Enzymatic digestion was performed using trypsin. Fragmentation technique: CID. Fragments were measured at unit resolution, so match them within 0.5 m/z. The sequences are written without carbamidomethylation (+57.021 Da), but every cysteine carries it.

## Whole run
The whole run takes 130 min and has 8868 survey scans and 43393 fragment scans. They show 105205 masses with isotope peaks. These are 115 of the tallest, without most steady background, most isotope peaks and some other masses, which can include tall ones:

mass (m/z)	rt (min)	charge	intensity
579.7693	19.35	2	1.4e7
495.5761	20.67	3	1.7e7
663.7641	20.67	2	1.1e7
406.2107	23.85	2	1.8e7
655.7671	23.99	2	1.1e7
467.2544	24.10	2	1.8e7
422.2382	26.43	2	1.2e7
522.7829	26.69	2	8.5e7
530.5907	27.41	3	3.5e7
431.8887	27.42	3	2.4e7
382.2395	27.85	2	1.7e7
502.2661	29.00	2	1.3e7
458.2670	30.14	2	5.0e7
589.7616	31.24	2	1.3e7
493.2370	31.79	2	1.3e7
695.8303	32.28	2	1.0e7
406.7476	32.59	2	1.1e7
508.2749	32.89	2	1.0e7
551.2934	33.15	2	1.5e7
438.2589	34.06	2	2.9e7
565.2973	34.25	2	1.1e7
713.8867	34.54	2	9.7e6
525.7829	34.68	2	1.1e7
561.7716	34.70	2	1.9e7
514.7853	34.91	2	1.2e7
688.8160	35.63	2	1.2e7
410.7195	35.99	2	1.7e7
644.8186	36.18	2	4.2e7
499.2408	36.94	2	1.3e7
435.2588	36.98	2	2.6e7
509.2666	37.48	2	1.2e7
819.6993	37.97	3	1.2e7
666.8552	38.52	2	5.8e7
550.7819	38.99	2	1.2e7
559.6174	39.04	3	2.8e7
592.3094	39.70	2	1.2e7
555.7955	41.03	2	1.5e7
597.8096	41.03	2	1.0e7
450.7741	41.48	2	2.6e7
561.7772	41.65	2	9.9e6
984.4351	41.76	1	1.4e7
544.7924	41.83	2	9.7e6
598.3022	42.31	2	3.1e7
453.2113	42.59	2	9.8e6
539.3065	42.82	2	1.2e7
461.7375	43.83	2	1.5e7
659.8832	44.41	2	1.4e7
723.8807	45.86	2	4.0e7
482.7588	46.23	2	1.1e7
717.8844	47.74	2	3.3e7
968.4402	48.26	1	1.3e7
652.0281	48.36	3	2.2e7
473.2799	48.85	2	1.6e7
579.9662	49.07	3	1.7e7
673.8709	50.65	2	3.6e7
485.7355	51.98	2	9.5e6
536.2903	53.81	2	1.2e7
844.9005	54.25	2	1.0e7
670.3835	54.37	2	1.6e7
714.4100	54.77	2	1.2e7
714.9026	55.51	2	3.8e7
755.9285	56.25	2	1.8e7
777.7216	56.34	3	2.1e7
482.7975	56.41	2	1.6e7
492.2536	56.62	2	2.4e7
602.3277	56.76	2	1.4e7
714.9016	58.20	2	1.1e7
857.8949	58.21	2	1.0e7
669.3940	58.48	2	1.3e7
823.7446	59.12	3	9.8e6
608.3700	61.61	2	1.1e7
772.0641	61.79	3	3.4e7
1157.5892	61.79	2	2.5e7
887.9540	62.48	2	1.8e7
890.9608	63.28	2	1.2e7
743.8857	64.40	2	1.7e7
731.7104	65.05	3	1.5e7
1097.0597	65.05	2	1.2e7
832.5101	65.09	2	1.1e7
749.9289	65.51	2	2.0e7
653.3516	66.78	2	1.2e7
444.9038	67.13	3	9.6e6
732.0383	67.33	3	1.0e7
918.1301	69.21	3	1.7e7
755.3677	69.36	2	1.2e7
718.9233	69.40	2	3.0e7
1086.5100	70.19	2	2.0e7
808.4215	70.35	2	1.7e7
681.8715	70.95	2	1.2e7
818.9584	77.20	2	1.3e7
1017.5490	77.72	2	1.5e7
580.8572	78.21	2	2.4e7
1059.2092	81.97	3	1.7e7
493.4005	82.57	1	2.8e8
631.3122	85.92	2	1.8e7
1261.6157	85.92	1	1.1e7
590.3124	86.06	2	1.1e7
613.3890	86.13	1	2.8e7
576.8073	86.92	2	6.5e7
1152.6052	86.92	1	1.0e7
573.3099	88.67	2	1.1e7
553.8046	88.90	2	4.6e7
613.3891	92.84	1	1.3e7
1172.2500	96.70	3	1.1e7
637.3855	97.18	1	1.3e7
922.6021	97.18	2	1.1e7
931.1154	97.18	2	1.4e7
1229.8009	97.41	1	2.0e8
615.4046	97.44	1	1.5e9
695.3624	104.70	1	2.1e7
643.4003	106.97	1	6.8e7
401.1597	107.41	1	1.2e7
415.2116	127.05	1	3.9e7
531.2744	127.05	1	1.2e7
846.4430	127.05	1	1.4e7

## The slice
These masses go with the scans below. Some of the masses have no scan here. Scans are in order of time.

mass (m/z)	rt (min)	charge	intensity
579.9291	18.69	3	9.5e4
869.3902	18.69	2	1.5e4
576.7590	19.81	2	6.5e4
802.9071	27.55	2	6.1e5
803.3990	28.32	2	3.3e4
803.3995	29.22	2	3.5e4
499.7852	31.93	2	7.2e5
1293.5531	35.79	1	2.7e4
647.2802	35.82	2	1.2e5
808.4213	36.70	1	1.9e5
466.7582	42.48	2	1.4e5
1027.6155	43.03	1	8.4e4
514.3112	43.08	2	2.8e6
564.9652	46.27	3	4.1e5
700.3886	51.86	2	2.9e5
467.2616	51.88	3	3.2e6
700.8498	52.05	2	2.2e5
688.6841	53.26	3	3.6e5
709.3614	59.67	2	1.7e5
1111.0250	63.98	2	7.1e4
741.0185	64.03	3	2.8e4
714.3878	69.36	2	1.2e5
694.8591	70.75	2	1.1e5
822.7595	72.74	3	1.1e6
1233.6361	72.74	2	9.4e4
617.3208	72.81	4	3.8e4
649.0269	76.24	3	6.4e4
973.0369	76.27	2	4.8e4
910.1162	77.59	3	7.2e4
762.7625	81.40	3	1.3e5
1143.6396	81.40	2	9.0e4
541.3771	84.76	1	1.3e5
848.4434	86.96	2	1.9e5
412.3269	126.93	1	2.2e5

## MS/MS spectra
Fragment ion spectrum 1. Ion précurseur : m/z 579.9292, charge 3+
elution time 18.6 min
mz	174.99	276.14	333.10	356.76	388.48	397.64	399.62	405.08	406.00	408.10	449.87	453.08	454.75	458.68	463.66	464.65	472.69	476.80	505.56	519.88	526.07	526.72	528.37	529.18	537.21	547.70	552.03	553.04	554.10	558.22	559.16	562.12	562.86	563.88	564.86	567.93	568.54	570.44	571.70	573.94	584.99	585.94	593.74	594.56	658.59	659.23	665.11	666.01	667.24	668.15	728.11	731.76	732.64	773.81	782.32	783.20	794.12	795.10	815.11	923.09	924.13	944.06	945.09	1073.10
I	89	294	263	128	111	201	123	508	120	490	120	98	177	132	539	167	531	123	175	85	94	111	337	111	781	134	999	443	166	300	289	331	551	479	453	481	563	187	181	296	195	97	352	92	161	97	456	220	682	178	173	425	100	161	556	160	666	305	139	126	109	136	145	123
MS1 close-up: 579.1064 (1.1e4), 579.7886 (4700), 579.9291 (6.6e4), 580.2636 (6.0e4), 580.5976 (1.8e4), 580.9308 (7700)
Sequence: KGQEGNNSEELM[Oxidation]ETR
Confidence: 0.99
Also possible: nothing close
Fragment assignments: y1 174.99 | y5^2 333.10 | y6^2 397.64 | y3 405.08 | y3 isotope 406.00 | b8^2 408.10 | b9-H2O^2 463.66 | b9^2 472.69 | y8^2 505.56 | b10^2 537.21 | y4 552.03 | y4 isotope 553.04 | y9^2 562.86 | precursor-H2O^3 573.94 | b11^2 593.74 | y5 665.11 | y5 isotope 666.01 | b12^2 667.24 | b7 728.11 | b13^2 731.76 | b14^2 782.32 | y6 794.12 | y6 isotope 795.10 | b8 815.11 | y7 923.09

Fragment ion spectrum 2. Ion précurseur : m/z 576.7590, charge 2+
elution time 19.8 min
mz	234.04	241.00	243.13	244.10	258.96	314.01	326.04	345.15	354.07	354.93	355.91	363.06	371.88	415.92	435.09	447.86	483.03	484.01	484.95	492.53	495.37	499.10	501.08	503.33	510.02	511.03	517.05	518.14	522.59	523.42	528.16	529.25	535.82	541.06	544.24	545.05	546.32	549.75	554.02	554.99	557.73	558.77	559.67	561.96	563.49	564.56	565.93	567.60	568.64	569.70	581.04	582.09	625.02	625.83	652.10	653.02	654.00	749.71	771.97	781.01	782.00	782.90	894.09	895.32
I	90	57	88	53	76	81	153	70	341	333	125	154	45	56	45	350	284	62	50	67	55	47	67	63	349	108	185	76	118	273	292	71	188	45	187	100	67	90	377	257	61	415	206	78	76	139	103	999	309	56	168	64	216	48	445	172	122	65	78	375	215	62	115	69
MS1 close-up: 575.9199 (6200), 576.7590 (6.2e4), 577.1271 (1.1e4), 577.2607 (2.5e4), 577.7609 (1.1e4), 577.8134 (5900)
Sequence: EEIEAAM[Oxidation]ESK
Confidence: 0.95
Also possible: nothing close
Fragment assignments: y2 234.04 | b2-H2O 241.00 | b2 258.96 | b3-H2O 354.07 | y3 363.06 | b3 371.88 | y8^2 447.86 | b4-H2O 483.03 | b4 501.08 | y4 510.02 | y4 isotope 511.03 | b5-H2O 554.02 | precursor-H2O^2 567.60 | y5 581.04 | y5 isotope 582.09 | b6-H2O 625.02 | b6-H2O isotope 625.83 | y6 652.10 | y6 isotope 653.02 | y7 781.01 | y7 isotope 782.00

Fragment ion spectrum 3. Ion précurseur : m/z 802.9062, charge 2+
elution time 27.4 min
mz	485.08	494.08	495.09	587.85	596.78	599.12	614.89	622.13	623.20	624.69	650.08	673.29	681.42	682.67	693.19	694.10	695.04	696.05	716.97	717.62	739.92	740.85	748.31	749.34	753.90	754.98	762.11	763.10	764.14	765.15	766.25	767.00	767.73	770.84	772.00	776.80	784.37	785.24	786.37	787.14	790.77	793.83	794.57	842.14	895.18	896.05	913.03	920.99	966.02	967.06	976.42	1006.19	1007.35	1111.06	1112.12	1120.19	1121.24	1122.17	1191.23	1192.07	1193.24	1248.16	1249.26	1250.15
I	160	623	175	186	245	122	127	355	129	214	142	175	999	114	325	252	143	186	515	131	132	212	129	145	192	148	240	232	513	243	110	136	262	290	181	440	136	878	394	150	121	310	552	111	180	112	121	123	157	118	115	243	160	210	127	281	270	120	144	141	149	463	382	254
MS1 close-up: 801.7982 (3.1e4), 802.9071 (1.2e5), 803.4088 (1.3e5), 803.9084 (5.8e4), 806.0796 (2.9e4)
Sequence: ATAIGANNQAAQSM[Oxidation]LK
Confidence: 0.99
Also possible: nothing close
Fragment assignments: b6 485.08 | y4 494.08 | y4 isotope 495.09 | b7 599.12 | y5 622.13 | y5 isotope 623.20 | y12^2 624.69 | y13^2 681.42 | y6 693.19 | b8-NH3 696.05 | y14^2 716.97 | y7 764.14 | y7 isotope 765.15 | precursor-H2O^2 793.83 | precursor-NH3^2 794.57 | b10-NH3 895.18 | b10-NH3 isotope 896.05 | y9 1006.19 | y9 isotope 1007.35 | y10 1120.19 | y11 1191.23 | y12 1248.16 | y12 isotope 1249.26

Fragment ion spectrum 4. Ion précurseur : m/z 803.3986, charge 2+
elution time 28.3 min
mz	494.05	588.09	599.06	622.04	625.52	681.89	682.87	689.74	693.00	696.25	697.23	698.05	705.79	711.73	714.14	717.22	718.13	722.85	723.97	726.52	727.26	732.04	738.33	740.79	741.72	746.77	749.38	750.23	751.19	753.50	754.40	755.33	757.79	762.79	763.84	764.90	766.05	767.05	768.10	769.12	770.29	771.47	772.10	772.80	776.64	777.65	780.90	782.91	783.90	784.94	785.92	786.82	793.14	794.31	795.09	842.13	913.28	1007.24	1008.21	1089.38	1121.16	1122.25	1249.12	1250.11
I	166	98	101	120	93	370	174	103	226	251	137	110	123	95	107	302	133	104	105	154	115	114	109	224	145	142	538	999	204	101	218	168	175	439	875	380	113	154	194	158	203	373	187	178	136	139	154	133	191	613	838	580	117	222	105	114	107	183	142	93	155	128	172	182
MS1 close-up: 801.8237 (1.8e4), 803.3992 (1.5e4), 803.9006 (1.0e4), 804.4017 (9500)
Compared with scan 3, this peptide measures about 0.98 Da heavier. Shared peaks include scan 3's b7, y4, y5, y6, y13^2 and y14^2.
Sequence: ATAIGANN[Deamidated]QAAQSM[Oxidation]LK
Confidence: 0.90
Also possible: ATAIGANNQ[Deamidated]AAQSM[Oxidation]LK, probability 0.05
Fragment assignments (first sequence): y4 494.05 | b7 599.06 | y5 622.04 | y13^2 681.89 | y6 693.00 | b8-H2O 696.25 | b8-H2O isotope 697.23 | b8 714.14 | y14^2 717.22 | precursor-H2O^2 794.31 | b9 842.13 | b10 913.28 | y9 1007.24 | y9 isotope 1008.21 | y10 1121.16 | y10 isotope 1122.25

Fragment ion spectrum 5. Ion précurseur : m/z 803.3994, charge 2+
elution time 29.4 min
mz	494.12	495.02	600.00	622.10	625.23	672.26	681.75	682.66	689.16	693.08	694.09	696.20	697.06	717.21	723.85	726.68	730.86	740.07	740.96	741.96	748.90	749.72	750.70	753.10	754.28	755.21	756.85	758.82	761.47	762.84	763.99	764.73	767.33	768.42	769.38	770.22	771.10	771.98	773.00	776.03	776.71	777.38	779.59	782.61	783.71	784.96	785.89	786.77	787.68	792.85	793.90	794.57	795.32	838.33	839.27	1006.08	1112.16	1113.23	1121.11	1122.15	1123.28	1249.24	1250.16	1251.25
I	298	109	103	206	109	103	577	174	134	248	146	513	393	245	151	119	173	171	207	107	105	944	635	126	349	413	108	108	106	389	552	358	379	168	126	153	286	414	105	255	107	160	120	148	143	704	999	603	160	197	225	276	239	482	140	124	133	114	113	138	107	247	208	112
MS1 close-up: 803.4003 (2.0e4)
The same precursor as scan 4. A modification may sit on another residue here, which would move the fragments between the two sites. The peaks in common include that scan's y4, y5, y6, y10, y13^2 and y14^2.
Sequence: ATAIGAN[Deamidated]NQAAQSM[Oxidation]LK
Confidence: 0.80
Also possible: ATAIGANN[Deamidated]QAAQSM[Oxidation]LK, probability 0.15
Fragment assignments (first sequence): y4 494.12 | y4 isotope 495.02 | b7 600.00 | y5 622.10 | y12^2 625.23 | y13^2 681.75 | y6 693.08 | y6 isotope 694.09 | y14^2 717.21 | y7 763.99 | y9 1006.08 | b12 1112.16 | b12 isotope 1113.23 | y10 1121.11 | y12 1249.24 | y12 isotope 1250.16

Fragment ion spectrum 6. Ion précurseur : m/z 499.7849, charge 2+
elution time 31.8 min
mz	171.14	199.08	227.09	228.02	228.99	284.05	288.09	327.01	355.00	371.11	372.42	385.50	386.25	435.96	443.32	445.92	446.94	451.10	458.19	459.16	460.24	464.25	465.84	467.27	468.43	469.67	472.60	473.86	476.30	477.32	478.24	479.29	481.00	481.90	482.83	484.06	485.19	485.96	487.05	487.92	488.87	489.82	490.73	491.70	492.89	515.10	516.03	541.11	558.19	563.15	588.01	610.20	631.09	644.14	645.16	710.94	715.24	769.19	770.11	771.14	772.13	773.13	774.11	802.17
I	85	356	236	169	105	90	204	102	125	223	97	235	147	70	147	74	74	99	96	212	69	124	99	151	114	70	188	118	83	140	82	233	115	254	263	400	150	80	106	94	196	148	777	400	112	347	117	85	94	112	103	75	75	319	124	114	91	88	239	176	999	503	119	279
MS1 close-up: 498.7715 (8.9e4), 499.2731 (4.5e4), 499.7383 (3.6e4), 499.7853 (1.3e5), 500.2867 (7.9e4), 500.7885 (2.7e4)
Sequence: LLGAEGSPVR
Confidence: 0.99
Also possible: nothing close
Fragment assignments: a2 199.08 | b2 227.09 | b3 284.05 | b4 355.00 | y3 371.11 | y9^2 443.32 | y4 458.19 | b5 484.06 | b5 isotope 485.19 | precursor-H2O^2 490.73 | y5 515.10 | y5 isotope 516.03 | b6 541.11 | b7-H2O 610.20 | y6 644.14 | y6 isotope 645.16 | y7 715.24 | y8 772.13 | y8 isotope 773.13

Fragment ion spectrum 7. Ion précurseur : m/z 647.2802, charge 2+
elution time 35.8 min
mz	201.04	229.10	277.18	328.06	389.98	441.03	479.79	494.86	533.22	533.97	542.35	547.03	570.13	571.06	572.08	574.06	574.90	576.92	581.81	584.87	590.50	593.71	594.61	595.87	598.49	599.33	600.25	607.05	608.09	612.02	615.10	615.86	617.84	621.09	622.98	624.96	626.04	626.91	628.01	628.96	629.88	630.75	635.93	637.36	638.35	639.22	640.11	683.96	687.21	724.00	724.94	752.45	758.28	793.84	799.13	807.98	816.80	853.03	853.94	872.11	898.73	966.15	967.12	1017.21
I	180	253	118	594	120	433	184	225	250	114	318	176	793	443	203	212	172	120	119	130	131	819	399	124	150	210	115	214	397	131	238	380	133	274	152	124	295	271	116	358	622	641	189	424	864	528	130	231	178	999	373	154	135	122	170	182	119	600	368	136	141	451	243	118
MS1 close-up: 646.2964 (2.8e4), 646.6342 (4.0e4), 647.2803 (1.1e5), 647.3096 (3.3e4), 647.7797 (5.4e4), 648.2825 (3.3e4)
Sequence: VEVIEGGDAM[Oxidation]EE
Confidence: 0.99
Also possible: nothing close
Fragment assignments: b3 328.06 | b4 441.03 | y4 494.86 | b5 570.13 | precursor-H2O^2 638.35 | y7 724.00 | y7 isotope 724.94 | b8 799.13 | y8 853.03 | y8 isotope 853.94 | y9 966.15 | y9 isotope 967.12 | b10 1017.21

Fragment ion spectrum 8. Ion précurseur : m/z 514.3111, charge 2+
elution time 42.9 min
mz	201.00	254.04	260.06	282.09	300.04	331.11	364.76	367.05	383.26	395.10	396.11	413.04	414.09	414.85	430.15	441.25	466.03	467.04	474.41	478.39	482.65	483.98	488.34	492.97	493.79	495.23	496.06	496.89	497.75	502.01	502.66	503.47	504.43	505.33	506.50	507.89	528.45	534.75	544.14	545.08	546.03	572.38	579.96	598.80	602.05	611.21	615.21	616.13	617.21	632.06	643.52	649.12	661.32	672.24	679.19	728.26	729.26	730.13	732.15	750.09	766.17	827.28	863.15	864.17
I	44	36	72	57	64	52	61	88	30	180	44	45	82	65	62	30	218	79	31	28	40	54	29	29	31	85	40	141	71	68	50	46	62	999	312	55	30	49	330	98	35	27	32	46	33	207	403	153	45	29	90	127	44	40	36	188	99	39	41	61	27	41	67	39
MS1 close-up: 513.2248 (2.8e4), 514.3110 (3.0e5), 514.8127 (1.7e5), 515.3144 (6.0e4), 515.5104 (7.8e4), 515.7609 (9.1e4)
Sequence: EAVLANVALK
Confidence: 0.99
Also possible: nothing close
Fragment assignments: b2 201.00 | y2 260.06 | b3-H2O 282.09 | b3 300.04 | y3 331.11 | b4-H2O 395.10 | b4 413.04 | y8^2 414.09 | y4 430.15 | b5-H2O 466.03 | b5-H2O isotope 467.04 | precursor-H2O^2 505.33 | y5 544.14 | y5 isotope 545.08 | y6 615.21 | y6 isotope 616.13 | b7-H2O 679.19 | y7 728.26 | y7 isotope 729.26

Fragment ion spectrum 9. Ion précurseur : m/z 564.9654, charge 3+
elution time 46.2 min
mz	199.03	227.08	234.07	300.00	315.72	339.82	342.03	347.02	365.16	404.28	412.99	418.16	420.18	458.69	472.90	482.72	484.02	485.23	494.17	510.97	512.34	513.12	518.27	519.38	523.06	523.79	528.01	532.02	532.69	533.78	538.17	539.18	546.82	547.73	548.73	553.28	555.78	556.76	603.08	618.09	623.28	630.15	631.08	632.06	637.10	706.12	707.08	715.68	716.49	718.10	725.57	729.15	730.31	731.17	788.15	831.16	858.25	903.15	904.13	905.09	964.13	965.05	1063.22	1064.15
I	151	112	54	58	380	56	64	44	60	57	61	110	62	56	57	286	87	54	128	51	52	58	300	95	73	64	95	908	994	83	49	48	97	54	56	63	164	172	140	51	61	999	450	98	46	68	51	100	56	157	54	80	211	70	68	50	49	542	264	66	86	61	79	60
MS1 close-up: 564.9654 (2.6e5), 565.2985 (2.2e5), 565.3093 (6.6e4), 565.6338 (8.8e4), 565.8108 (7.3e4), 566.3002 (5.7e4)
Sequence: LGHADLVEEVPLGESK
Confidence: 0.99
Also possible: nothing close
Fragment assignments: y2 234.07 | y6^2 315.72 | b8^2 418.16 | y4 420.18 | b9^2 482.72 | b5 or y9^2 494.17 | b10^2 532.69 | y6 630.15 | y6 isotope 631.08 | b12^2 637.10 | b7 706.12 | y7 729.15 | b14^2 730.31 | y8 858.25 | b9 964.13 | b9 isotope 965.05

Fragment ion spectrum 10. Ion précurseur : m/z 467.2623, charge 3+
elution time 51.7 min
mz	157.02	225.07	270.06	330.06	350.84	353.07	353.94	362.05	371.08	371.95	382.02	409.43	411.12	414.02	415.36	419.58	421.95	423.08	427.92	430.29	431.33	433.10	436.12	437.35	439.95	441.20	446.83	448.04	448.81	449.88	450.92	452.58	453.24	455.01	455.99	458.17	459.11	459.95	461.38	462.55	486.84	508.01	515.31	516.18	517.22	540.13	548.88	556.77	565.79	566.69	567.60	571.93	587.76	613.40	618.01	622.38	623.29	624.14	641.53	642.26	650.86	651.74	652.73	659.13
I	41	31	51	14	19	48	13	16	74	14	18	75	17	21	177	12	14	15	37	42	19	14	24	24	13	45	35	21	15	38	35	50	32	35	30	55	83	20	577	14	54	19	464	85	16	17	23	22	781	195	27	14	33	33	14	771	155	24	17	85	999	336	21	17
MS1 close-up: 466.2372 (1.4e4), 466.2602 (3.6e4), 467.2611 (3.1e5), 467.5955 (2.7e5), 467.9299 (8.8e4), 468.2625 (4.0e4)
Sequence: VGLTGLTVAEHFR
Confidence: 0.99
Also possible: nothing close
Fragment assignments: b3 270.06 | b4-H2O 353.07 | b4-H2O isotope 353.94 | y11^3 415.36 | y7^2 430.29 | y3 459.11 | y3 isotope 459.95 | precursor-H2O^3 461.38 | y8^2 486.84 | y9^2 515.31 | y10^2 565.79 | y11^2 622.38 | b7 642.26 | y12^2 650.86

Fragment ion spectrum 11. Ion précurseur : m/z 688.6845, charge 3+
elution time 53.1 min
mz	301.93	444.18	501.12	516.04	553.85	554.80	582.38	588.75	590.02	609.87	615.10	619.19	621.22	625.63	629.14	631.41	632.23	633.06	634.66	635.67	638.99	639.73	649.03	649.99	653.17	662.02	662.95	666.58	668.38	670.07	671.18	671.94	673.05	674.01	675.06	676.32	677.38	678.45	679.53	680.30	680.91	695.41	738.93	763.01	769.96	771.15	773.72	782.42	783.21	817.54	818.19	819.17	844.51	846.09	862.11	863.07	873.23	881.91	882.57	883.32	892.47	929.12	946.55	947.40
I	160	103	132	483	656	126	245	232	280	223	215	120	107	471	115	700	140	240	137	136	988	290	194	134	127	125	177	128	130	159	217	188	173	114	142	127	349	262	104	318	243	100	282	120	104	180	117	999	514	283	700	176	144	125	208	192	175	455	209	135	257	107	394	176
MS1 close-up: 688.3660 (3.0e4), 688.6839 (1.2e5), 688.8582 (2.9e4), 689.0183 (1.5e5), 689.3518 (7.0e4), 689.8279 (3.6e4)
Sequence: TAEQASSLGIPLSGLDDHPR
Confidence: 0.90
Also possible: nothing close
Fragment assignments: y10^2 553.85 | b6 or y17^3 588.75 | y12^2 638.99 | b16^2 771.15 | y16^2 818.19

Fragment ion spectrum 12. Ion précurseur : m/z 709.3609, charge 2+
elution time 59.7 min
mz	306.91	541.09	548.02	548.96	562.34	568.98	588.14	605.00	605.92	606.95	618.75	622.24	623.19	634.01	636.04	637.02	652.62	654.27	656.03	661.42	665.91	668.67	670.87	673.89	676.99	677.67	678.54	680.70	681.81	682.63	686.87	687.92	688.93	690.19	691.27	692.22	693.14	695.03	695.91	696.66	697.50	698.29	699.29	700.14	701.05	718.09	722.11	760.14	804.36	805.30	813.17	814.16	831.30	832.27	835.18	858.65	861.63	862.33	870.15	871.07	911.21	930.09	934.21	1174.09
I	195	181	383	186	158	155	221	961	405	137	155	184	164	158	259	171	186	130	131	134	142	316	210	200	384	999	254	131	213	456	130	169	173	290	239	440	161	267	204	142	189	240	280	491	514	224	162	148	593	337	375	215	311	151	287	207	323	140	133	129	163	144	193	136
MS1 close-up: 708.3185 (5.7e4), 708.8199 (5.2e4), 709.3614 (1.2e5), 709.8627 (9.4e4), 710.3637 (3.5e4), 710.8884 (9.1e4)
Sequence: FPGADVLLGPEM[Oxidation]R
Confidence: 0.99
Also possible: nothing close
Fragment assignments: y4 548.02 | y4 isotope 548.96 | b6-H2O 568.98 | y5 605.00 | y5 isotope 605.92 | y6 718.09 | b8 813.17 | b8 isotope 814.16 | y7 831.30 | y7 isotope 832.27 | b9 870.15

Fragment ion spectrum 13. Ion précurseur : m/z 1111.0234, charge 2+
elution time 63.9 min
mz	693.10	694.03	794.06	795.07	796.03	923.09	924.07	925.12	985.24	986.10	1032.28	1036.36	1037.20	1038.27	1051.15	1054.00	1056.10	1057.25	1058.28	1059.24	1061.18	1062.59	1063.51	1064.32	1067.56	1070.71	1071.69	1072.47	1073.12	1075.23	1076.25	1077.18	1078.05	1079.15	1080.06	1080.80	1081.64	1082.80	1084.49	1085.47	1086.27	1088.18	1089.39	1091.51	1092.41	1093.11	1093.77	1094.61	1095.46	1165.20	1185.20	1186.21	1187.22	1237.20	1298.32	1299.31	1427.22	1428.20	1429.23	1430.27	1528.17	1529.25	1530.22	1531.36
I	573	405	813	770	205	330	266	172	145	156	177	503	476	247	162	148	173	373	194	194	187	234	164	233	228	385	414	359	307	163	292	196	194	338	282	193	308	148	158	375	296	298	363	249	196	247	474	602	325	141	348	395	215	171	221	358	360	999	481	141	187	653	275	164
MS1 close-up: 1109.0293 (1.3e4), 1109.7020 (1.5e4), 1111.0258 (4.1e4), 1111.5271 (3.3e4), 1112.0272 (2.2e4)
Sequence: EVAEAEKEVAELETPEVEGY
Confidence: 0.90
Also possible: nothing close
Fragment assignments: y6 693.10 | y7 794.06 | y8 923.09 | b9 985.24 | y9 1036.36 | b10 1056.10 | y10 1165.20 | b11 1185.20 | b12 1298.32

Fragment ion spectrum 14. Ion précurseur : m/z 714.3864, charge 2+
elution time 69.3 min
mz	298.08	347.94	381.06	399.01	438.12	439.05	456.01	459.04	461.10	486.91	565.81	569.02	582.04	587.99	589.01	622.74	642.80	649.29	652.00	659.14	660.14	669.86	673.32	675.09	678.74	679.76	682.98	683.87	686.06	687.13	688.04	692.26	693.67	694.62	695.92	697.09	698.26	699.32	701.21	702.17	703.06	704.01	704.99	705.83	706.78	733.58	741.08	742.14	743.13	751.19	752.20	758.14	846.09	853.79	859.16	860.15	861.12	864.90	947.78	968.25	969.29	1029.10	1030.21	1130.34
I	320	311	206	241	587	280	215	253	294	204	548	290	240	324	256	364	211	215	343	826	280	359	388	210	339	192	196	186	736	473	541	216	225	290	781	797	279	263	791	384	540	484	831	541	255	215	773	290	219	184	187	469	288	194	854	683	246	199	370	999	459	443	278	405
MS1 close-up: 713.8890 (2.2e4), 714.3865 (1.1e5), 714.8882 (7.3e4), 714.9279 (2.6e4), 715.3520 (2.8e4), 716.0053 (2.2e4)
Compared with scan 10, this peptide measures about 27.99 Da heavier. The peaks in common include scan 10's y3 and y10^2. Shifted by that mass: scan 10's b3 to 298.08.
Sequence: [Formyl]-VGLTGLTVAEHFR
Confidence: 0.80
Also possible: nothing close
Fragment assignments: b3 298.08 | b4-H2O 381.06 | b4 399.01 | b5 456.01 | y3 459.04 | y10^2 565.81 | b6 569.02 | y4 587.99 | y5 659.14 | y5 isotope 660.14 | precursor-H2O^2 704.99 | b8-H2O 751.19 | y6 758.14 | y7 859.16 | y10 1130.34

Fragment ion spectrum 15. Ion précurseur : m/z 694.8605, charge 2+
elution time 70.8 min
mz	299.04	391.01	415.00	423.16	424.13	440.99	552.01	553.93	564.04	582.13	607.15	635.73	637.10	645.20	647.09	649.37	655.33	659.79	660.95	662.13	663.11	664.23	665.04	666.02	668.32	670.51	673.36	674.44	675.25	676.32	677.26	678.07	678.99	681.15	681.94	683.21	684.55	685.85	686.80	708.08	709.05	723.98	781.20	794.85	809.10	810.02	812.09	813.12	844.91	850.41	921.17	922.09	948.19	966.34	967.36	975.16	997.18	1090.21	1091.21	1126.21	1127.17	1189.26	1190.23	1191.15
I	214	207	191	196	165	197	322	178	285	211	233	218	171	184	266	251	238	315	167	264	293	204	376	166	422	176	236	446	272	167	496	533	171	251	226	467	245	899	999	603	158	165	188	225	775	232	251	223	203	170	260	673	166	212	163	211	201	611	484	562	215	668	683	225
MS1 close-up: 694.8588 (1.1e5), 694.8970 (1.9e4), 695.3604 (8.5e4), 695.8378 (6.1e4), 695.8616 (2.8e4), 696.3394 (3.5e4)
Sequence: AQVDYFIEYLK
Confidence: 0.99
Also possible: nothing close
Fragment assignments: b3 299.04 | y3 423.16 | y4 552.01 | y5-H2O 647.09 | y5 665.04 | y5 isotope 666.02 | precursor-H2O^2 685.85 | b6 723.98 | y6 812.09 | b8-H2O 948.19 | b8 966.34 | b8 isotope 967.36 | y7 975.16 | y8 1090.21 | y8 isotope 1091.21 | y9 1189.26

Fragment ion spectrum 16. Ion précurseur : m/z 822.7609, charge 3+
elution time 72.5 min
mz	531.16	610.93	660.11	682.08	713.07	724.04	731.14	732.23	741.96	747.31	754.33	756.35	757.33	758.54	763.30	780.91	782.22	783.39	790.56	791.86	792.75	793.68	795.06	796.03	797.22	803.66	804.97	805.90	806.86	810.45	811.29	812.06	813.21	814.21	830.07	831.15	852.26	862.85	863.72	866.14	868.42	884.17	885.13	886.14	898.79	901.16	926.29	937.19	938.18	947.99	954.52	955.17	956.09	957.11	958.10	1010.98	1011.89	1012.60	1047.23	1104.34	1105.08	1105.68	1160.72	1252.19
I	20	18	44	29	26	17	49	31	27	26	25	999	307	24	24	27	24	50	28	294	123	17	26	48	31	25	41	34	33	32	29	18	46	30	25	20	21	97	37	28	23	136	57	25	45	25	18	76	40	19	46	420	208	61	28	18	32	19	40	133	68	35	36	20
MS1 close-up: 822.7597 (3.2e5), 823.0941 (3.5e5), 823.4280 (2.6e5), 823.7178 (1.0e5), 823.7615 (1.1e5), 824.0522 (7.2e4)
Sequence: ETIVEVAAAAPPSEAEAVAEEAALK
Confidence: 0.99
Also possible: nothing close
Fragment assignments: y6 660.11 | y7 731.14 | y15^2 756.35 | y16^2 791.86 | y18^2 862.85 | b9 884.17 | b9 isotope 885.13 | b10 955.17 | b10 isotope 956.09 | b23^2 1104.34

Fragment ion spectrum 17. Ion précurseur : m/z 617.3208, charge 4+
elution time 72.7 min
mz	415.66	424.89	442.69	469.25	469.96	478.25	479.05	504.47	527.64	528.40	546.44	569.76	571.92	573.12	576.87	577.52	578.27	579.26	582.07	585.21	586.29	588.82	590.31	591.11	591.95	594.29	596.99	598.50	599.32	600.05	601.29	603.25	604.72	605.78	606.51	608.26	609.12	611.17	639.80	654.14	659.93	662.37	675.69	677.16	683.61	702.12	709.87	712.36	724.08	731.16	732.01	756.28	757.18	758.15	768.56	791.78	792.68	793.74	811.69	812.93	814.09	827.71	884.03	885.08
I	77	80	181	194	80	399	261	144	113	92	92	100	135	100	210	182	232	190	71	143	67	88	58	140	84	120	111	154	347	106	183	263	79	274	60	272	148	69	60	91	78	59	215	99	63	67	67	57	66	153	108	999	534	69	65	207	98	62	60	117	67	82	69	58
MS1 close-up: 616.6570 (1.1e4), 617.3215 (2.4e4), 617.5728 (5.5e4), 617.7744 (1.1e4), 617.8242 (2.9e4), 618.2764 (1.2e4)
Sequence: ETIVEVAAAAPPSEAEAVAEEAALK
Confidence: 0.40
Also possible: nothing close
Fragment assignments: b10^2 478.25 | y15^2 756.28 | y17^2 827.71

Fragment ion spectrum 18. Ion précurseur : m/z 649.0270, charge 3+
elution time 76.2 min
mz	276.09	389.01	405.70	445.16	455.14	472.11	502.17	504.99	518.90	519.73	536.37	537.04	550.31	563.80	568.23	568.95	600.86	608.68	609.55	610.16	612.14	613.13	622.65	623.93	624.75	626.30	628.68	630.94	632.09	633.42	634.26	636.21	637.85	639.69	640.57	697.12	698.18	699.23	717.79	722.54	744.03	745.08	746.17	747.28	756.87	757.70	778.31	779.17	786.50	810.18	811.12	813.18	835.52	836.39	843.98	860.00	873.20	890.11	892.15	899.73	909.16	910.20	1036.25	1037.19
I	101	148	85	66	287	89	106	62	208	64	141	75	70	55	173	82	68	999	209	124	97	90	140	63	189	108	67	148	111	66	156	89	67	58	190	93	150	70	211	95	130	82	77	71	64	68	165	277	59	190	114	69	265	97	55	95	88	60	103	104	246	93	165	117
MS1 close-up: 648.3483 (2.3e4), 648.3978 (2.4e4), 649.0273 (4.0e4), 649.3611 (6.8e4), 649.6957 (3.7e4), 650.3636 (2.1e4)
Sequence: VQNELLLVYENQLLEK
Confidence: 0.99
Also possible: nothing close
Fragment assignments: y3 389.01 | b8^2 455.14 | y4 502.17 | y9^2 568.23 | y5-H2O 612.14 | y10^2 624.75 | b6 697.12 | b13^2 779.17 | b7 810.18 | b7 isotope 811.12 | b14^2 835.52 | y7 873.20 | b15^2 899.73 | y8 1036.25 | y8 isotope 1037.19

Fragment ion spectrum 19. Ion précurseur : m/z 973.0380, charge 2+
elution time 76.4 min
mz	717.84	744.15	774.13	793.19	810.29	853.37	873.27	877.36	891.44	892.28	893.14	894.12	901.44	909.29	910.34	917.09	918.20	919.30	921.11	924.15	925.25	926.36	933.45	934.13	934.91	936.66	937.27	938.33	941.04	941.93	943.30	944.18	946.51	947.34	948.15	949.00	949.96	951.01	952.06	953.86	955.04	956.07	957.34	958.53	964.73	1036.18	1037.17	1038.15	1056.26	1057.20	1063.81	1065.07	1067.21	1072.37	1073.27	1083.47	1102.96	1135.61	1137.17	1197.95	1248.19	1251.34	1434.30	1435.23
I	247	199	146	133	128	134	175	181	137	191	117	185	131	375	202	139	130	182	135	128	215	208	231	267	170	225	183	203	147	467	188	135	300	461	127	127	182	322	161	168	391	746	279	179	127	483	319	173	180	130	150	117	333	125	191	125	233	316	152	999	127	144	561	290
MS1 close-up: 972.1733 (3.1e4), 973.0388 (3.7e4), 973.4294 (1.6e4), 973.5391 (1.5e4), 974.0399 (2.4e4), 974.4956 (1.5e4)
Same neutral mass as scan 18, at another charge and at about the same time. Recurring here: scan 18's b7, y7 and y8.
Sequence: VQNELLLVYENQLLEK
Confidence: 0.90
Also possible: nothing close
Fragment assignments: y6 744.15 | b7-NH3 793.19 | b7 810.29 | y7 873.27 | b8-NH3 892.28 | b8-NH3 isotope 893.14 | b8 909.29 | b8 isotope 910.34 | y8 1036.18 | y8 isotope 1037.17 | b9 1072.37 | y9 1135.61

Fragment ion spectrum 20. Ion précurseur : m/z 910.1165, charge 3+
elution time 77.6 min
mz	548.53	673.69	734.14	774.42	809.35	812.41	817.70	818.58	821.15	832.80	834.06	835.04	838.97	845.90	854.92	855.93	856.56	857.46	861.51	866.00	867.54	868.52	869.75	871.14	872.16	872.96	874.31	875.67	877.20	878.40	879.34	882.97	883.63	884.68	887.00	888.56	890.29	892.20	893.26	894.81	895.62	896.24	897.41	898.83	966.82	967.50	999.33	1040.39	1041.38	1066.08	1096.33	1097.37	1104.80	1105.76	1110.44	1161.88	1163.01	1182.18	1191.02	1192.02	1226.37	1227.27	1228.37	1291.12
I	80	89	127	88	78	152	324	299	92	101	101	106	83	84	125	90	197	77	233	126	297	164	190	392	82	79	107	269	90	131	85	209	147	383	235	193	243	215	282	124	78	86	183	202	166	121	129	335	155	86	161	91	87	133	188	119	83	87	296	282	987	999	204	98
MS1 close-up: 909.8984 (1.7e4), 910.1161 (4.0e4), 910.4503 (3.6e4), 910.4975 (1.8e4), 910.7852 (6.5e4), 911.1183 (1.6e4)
Sequence: YLAGDEFSLADLSHLPNSM[Oxidation]YLVTR
Confidence: 0.99
Also possible: nothing close
Fragment assignments: y8 999.33 | y18^2 1040.39 | y21^2 1191.02 | y22^2 1226.37 | b22^2 1227.27

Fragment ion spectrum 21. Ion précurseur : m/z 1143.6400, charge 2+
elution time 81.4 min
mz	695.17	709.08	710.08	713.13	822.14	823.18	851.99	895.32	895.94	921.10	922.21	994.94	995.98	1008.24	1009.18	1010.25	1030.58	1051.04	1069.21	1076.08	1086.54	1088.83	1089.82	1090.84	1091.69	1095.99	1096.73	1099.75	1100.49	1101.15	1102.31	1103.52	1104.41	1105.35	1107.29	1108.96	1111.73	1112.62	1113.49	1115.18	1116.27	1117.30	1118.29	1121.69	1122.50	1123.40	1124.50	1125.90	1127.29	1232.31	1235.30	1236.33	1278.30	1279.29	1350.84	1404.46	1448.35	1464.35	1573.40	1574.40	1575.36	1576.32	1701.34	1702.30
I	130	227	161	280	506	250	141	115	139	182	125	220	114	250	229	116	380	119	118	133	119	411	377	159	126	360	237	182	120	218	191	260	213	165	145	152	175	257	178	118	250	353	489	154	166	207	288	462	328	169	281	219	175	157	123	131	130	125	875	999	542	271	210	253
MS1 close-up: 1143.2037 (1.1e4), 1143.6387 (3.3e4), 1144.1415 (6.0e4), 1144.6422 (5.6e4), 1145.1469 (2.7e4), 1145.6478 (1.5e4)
Sequence: IIASSIQPLQNLSVLNYVEGK
Confidence: 0.99
Also possible: nothing close
Fragment assignments: b7-H2O 695.17 | y6 709.08 | b7 713.13 | y7 822.14 | y7 isotope 823.18 | a9 895.32 | y8 921.10 | y8 isotope 922.21 | y18^2 994.94 | y9 1008.24 | y19^2 1030.58 | y11 1235.30 | y11 isotope 1236.33

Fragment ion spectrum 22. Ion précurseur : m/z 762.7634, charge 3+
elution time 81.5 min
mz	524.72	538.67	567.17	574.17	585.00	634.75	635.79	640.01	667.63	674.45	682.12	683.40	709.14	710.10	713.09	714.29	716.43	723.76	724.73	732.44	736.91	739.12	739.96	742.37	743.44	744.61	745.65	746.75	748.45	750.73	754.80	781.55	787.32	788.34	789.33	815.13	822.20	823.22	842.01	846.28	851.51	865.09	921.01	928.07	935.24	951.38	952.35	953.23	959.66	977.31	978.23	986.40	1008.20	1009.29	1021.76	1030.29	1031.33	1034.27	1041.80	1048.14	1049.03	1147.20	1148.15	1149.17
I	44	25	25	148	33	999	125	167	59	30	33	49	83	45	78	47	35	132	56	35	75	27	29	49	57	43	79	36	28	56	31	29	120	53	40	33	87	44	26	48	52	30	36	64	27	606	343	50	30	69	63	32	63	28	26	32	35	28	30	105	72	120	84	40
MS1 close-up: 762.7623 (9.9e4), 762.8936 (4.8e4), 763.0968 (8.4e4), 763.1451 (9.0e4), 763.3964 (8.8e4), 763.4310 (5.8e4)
Sequence: IIASSIQPLQNLSVLNYVEGK
Confidence: 0.99
Also possible: nothing close
Fragment assignments: b11-H2O^2 574.17 | b12^2 640.01 | y6 709.14 | y6 isotope 710.10 | b14-H2O^2 723.76 | y14^2 787.32 | y7 822.20 | y7 isotope 823.22 | y17^2 951.38

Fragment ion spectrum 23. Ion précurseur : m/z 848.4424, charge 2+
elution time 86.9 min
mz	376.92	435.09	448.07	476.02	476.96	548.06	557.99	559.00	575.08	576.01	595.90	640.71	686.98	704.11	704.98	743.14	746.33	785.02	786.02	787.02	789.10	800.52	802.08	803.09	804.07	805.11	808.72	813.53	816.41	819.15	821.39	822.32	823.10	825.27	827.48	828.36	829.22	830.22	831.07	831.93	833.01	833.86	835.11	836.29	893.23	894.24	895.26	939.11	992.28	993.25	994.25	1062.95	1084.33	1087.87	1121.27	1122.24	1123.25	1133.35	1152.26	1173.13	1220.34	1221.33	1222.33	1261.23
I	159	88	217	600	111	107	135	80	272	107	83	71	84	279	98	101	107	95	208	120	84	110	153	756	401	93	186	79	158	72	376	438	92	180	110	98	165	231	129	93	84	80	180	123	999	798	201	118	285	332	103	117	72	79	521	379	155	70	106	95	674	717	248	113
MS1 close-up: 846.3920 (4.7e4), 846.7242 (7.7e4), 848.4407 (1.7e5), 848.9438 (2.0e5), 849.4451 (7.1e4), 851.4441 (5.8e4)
Sequence: DM[Oxidation]NVVEVPTFLFLR
Confidence: 0.99
Also possible: nothing close
Fragment assignments: b3 376.92 | y3 435.09 | a4 448.07 | b4 476.02 | b4 isotope 476.96 | y4 548.06 | b5-NH3 557.99 | b5 575.08 | b5 isotope 576.01 | b6-NH3 686.98 | b6 704.11 | b6 isotope 704.98 | b7-H2O 785.02 | b7-NH3 786.02 | b7-NH3 isotope 787.02 | b7 803.09 | b7 isotope 804.07 | y7 893.23 | y8 992.28 | y9 1121.27 | y9 isotope 1122.24 | y10 1220.34 | b11 1261.23

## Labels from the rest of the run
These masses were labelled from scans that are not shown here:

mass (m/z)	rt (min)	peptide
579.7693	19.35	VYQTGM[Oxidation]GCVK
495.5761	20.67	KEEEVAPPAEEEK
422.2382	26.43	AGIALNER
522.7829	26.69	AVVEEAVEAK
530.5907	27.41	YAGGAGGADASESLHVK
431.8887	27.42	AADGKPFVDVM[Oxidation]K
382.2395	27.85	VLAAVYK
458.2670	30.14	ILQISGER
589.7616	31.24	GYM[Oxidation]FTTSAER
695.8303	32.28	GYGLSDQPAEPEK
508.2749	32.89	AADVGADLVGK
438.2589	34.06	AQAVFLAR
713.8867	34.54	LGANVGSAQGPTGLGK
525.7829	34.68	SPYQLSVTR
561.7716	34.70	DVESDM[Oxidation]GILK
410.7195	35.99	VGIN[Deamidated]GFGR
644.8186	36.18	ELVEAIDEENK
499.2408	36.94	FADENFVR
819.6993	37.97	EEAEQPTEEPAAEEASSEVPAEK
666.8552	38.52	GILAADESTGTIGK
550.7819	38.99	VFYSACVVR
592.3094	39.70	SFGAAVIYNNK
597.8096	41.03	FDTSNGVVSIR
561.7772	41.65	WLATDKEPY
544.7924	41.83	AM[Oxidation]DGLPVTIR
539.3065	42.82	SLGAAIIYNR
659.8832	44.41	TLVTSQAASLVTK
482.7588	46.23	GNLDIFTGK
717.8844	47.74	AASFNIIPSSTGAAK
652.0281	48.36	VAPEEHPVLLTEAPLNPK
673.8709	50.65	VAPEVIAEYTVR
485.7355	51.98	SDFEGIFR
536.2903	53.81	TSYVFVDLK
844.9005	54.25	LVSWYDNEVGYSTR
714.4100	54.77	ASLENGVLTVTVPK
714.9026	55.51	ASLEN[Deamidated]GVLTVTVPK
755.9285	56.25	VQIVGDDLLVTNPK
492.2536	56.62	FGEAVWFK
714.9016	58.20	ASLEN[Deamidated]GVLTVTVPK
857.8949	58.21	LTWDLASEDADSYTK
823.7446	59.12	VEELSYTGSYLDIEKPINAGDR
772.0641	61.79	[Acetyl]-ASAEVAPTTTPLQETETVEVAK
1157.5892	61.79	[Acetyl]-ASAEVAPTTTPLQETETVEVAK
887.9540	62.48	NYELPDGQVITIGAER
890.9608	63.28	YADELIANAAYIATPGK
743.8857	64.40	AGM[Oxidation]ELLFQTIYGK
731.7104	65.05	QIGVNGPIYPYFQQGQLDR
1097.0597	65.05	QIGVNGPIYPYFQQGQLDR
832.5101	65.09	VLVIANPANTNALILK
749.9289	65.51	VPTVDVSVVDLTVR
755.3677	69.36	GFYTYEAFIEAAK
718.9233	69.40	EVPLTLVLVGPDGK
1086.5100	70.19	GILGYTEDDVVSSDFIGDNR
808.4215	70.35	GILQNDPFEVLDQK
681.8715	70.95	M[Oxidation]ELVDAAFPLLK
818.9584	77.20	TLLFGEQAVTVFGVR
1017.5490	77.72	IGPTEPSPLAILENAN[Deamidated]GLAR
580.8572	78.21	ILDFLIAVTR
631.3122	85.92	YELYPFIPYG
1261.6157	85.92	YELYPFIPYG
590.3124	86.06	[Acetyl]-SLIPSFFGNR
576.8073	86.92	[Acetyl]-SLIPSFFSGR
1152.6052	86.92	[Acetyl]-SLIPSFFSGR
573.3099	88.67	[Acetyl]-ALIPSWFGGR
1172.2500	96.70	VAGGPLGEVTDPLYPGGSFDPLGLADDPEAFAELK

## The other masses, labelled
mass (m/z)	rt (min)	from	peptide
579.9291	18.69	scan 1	KGQEGNNSEELM[Oxidation]ETR
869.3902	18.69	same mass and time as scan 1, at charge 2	KGQEGNNSEELM[Oxidation]ETR
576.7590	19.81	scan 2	EEIEAAM[Oxidation]ESK
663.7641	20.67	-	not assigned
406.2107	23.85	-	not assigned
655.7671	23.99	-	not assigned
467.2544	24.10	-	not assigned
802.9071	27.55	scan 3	ATAIGANNQAAQSM[Oxidation]LK
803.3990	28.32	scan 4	ATAIGANN[Deamidated]QAAQSM[Oxidation]LK (site uncertain)
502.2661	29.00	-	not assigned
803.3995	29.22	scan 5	ATAIGAN[Deamidated]NQAAQSM[Oxidation]LK (site uncertain)
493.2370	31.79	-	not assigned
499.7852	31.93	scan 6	LLGAEGSPVR
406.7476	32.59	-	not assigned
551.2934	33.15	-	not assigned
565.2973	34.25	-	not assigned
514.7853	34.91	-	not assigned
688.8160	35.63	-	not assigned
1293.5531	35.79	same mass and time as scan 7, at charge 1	VEVIEGGDAM[Oxidation]EE
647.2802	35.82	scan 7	VEVIEGGDAM[Oxidation]EE
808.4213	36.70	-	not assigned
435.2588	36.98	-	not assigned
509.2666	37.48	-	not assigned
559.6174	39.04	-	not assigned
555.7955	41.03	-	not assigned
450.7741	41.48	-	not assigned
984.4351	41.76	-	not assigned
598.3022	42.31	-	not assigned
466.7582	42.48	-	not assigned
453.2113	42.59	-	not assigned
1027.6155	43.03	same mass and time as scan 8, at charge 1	EAVLANVALK
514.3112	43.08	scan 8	EAVLANVALK
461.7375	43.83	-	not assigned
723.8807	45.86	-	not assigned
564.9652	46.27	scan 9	LGHADLVEEVPLGESK
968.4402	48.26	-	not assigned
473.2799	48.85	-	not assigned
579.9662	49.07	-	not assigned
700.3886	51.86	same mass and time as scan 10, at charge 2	VGLTGLTVAEHFR
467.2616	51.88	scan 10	VGLTGLTVAEHFR
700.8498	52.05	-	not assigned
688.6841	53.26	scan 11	TAEQASSLGIPLSGLDDHPR
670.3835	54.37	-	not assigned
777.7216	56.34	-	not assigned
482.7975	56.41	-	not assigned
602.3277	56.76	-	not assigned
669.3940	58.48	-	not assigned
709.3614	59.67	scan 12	FPGADVLLGPEM[Oxidation]R
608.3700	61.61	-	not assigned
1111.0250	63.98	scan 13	EVAEAEKEVAELETPEVEGY
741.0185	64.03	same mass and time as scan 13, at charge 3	EVAEAEKEVAELETPEVEGY
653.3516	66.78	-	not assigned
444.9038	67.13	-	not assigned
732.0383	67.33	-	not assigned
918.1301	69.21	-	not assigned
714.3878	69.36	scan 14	[Formyl]-VGLTGLTVAEHFR (uncertain)
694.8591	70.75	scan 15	AQVDYFIEYLK
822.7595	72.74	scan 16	ETIVEVAAAAPPSEAEAVAEEAALK
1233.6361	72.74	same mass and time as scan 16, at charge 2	ETIVEVAAAAPPSEAEAVAEEAALK
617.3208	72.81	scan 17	ETIVEVAAAAPPSEAEAVAEEAALK (only a guess)
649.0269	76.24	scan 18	VQNELLLVYENQLLEK
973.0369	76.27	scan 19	VQNELLLVYENQLLEK
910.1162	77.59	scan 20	YLAGDEFSLADLSHLPNSM[Oxidation]YLVTR
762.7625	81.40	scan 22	IIASSIQPLQNLSVLNYVEGK
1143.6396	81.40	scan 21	IIASSIQPLQNLSVLNYVEGK
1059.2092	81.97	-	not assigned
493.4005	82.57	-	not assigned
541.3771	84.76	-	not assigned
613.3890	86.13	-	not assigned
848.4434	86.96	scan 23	DM[Oxidation]NVVEVPTFLFLR
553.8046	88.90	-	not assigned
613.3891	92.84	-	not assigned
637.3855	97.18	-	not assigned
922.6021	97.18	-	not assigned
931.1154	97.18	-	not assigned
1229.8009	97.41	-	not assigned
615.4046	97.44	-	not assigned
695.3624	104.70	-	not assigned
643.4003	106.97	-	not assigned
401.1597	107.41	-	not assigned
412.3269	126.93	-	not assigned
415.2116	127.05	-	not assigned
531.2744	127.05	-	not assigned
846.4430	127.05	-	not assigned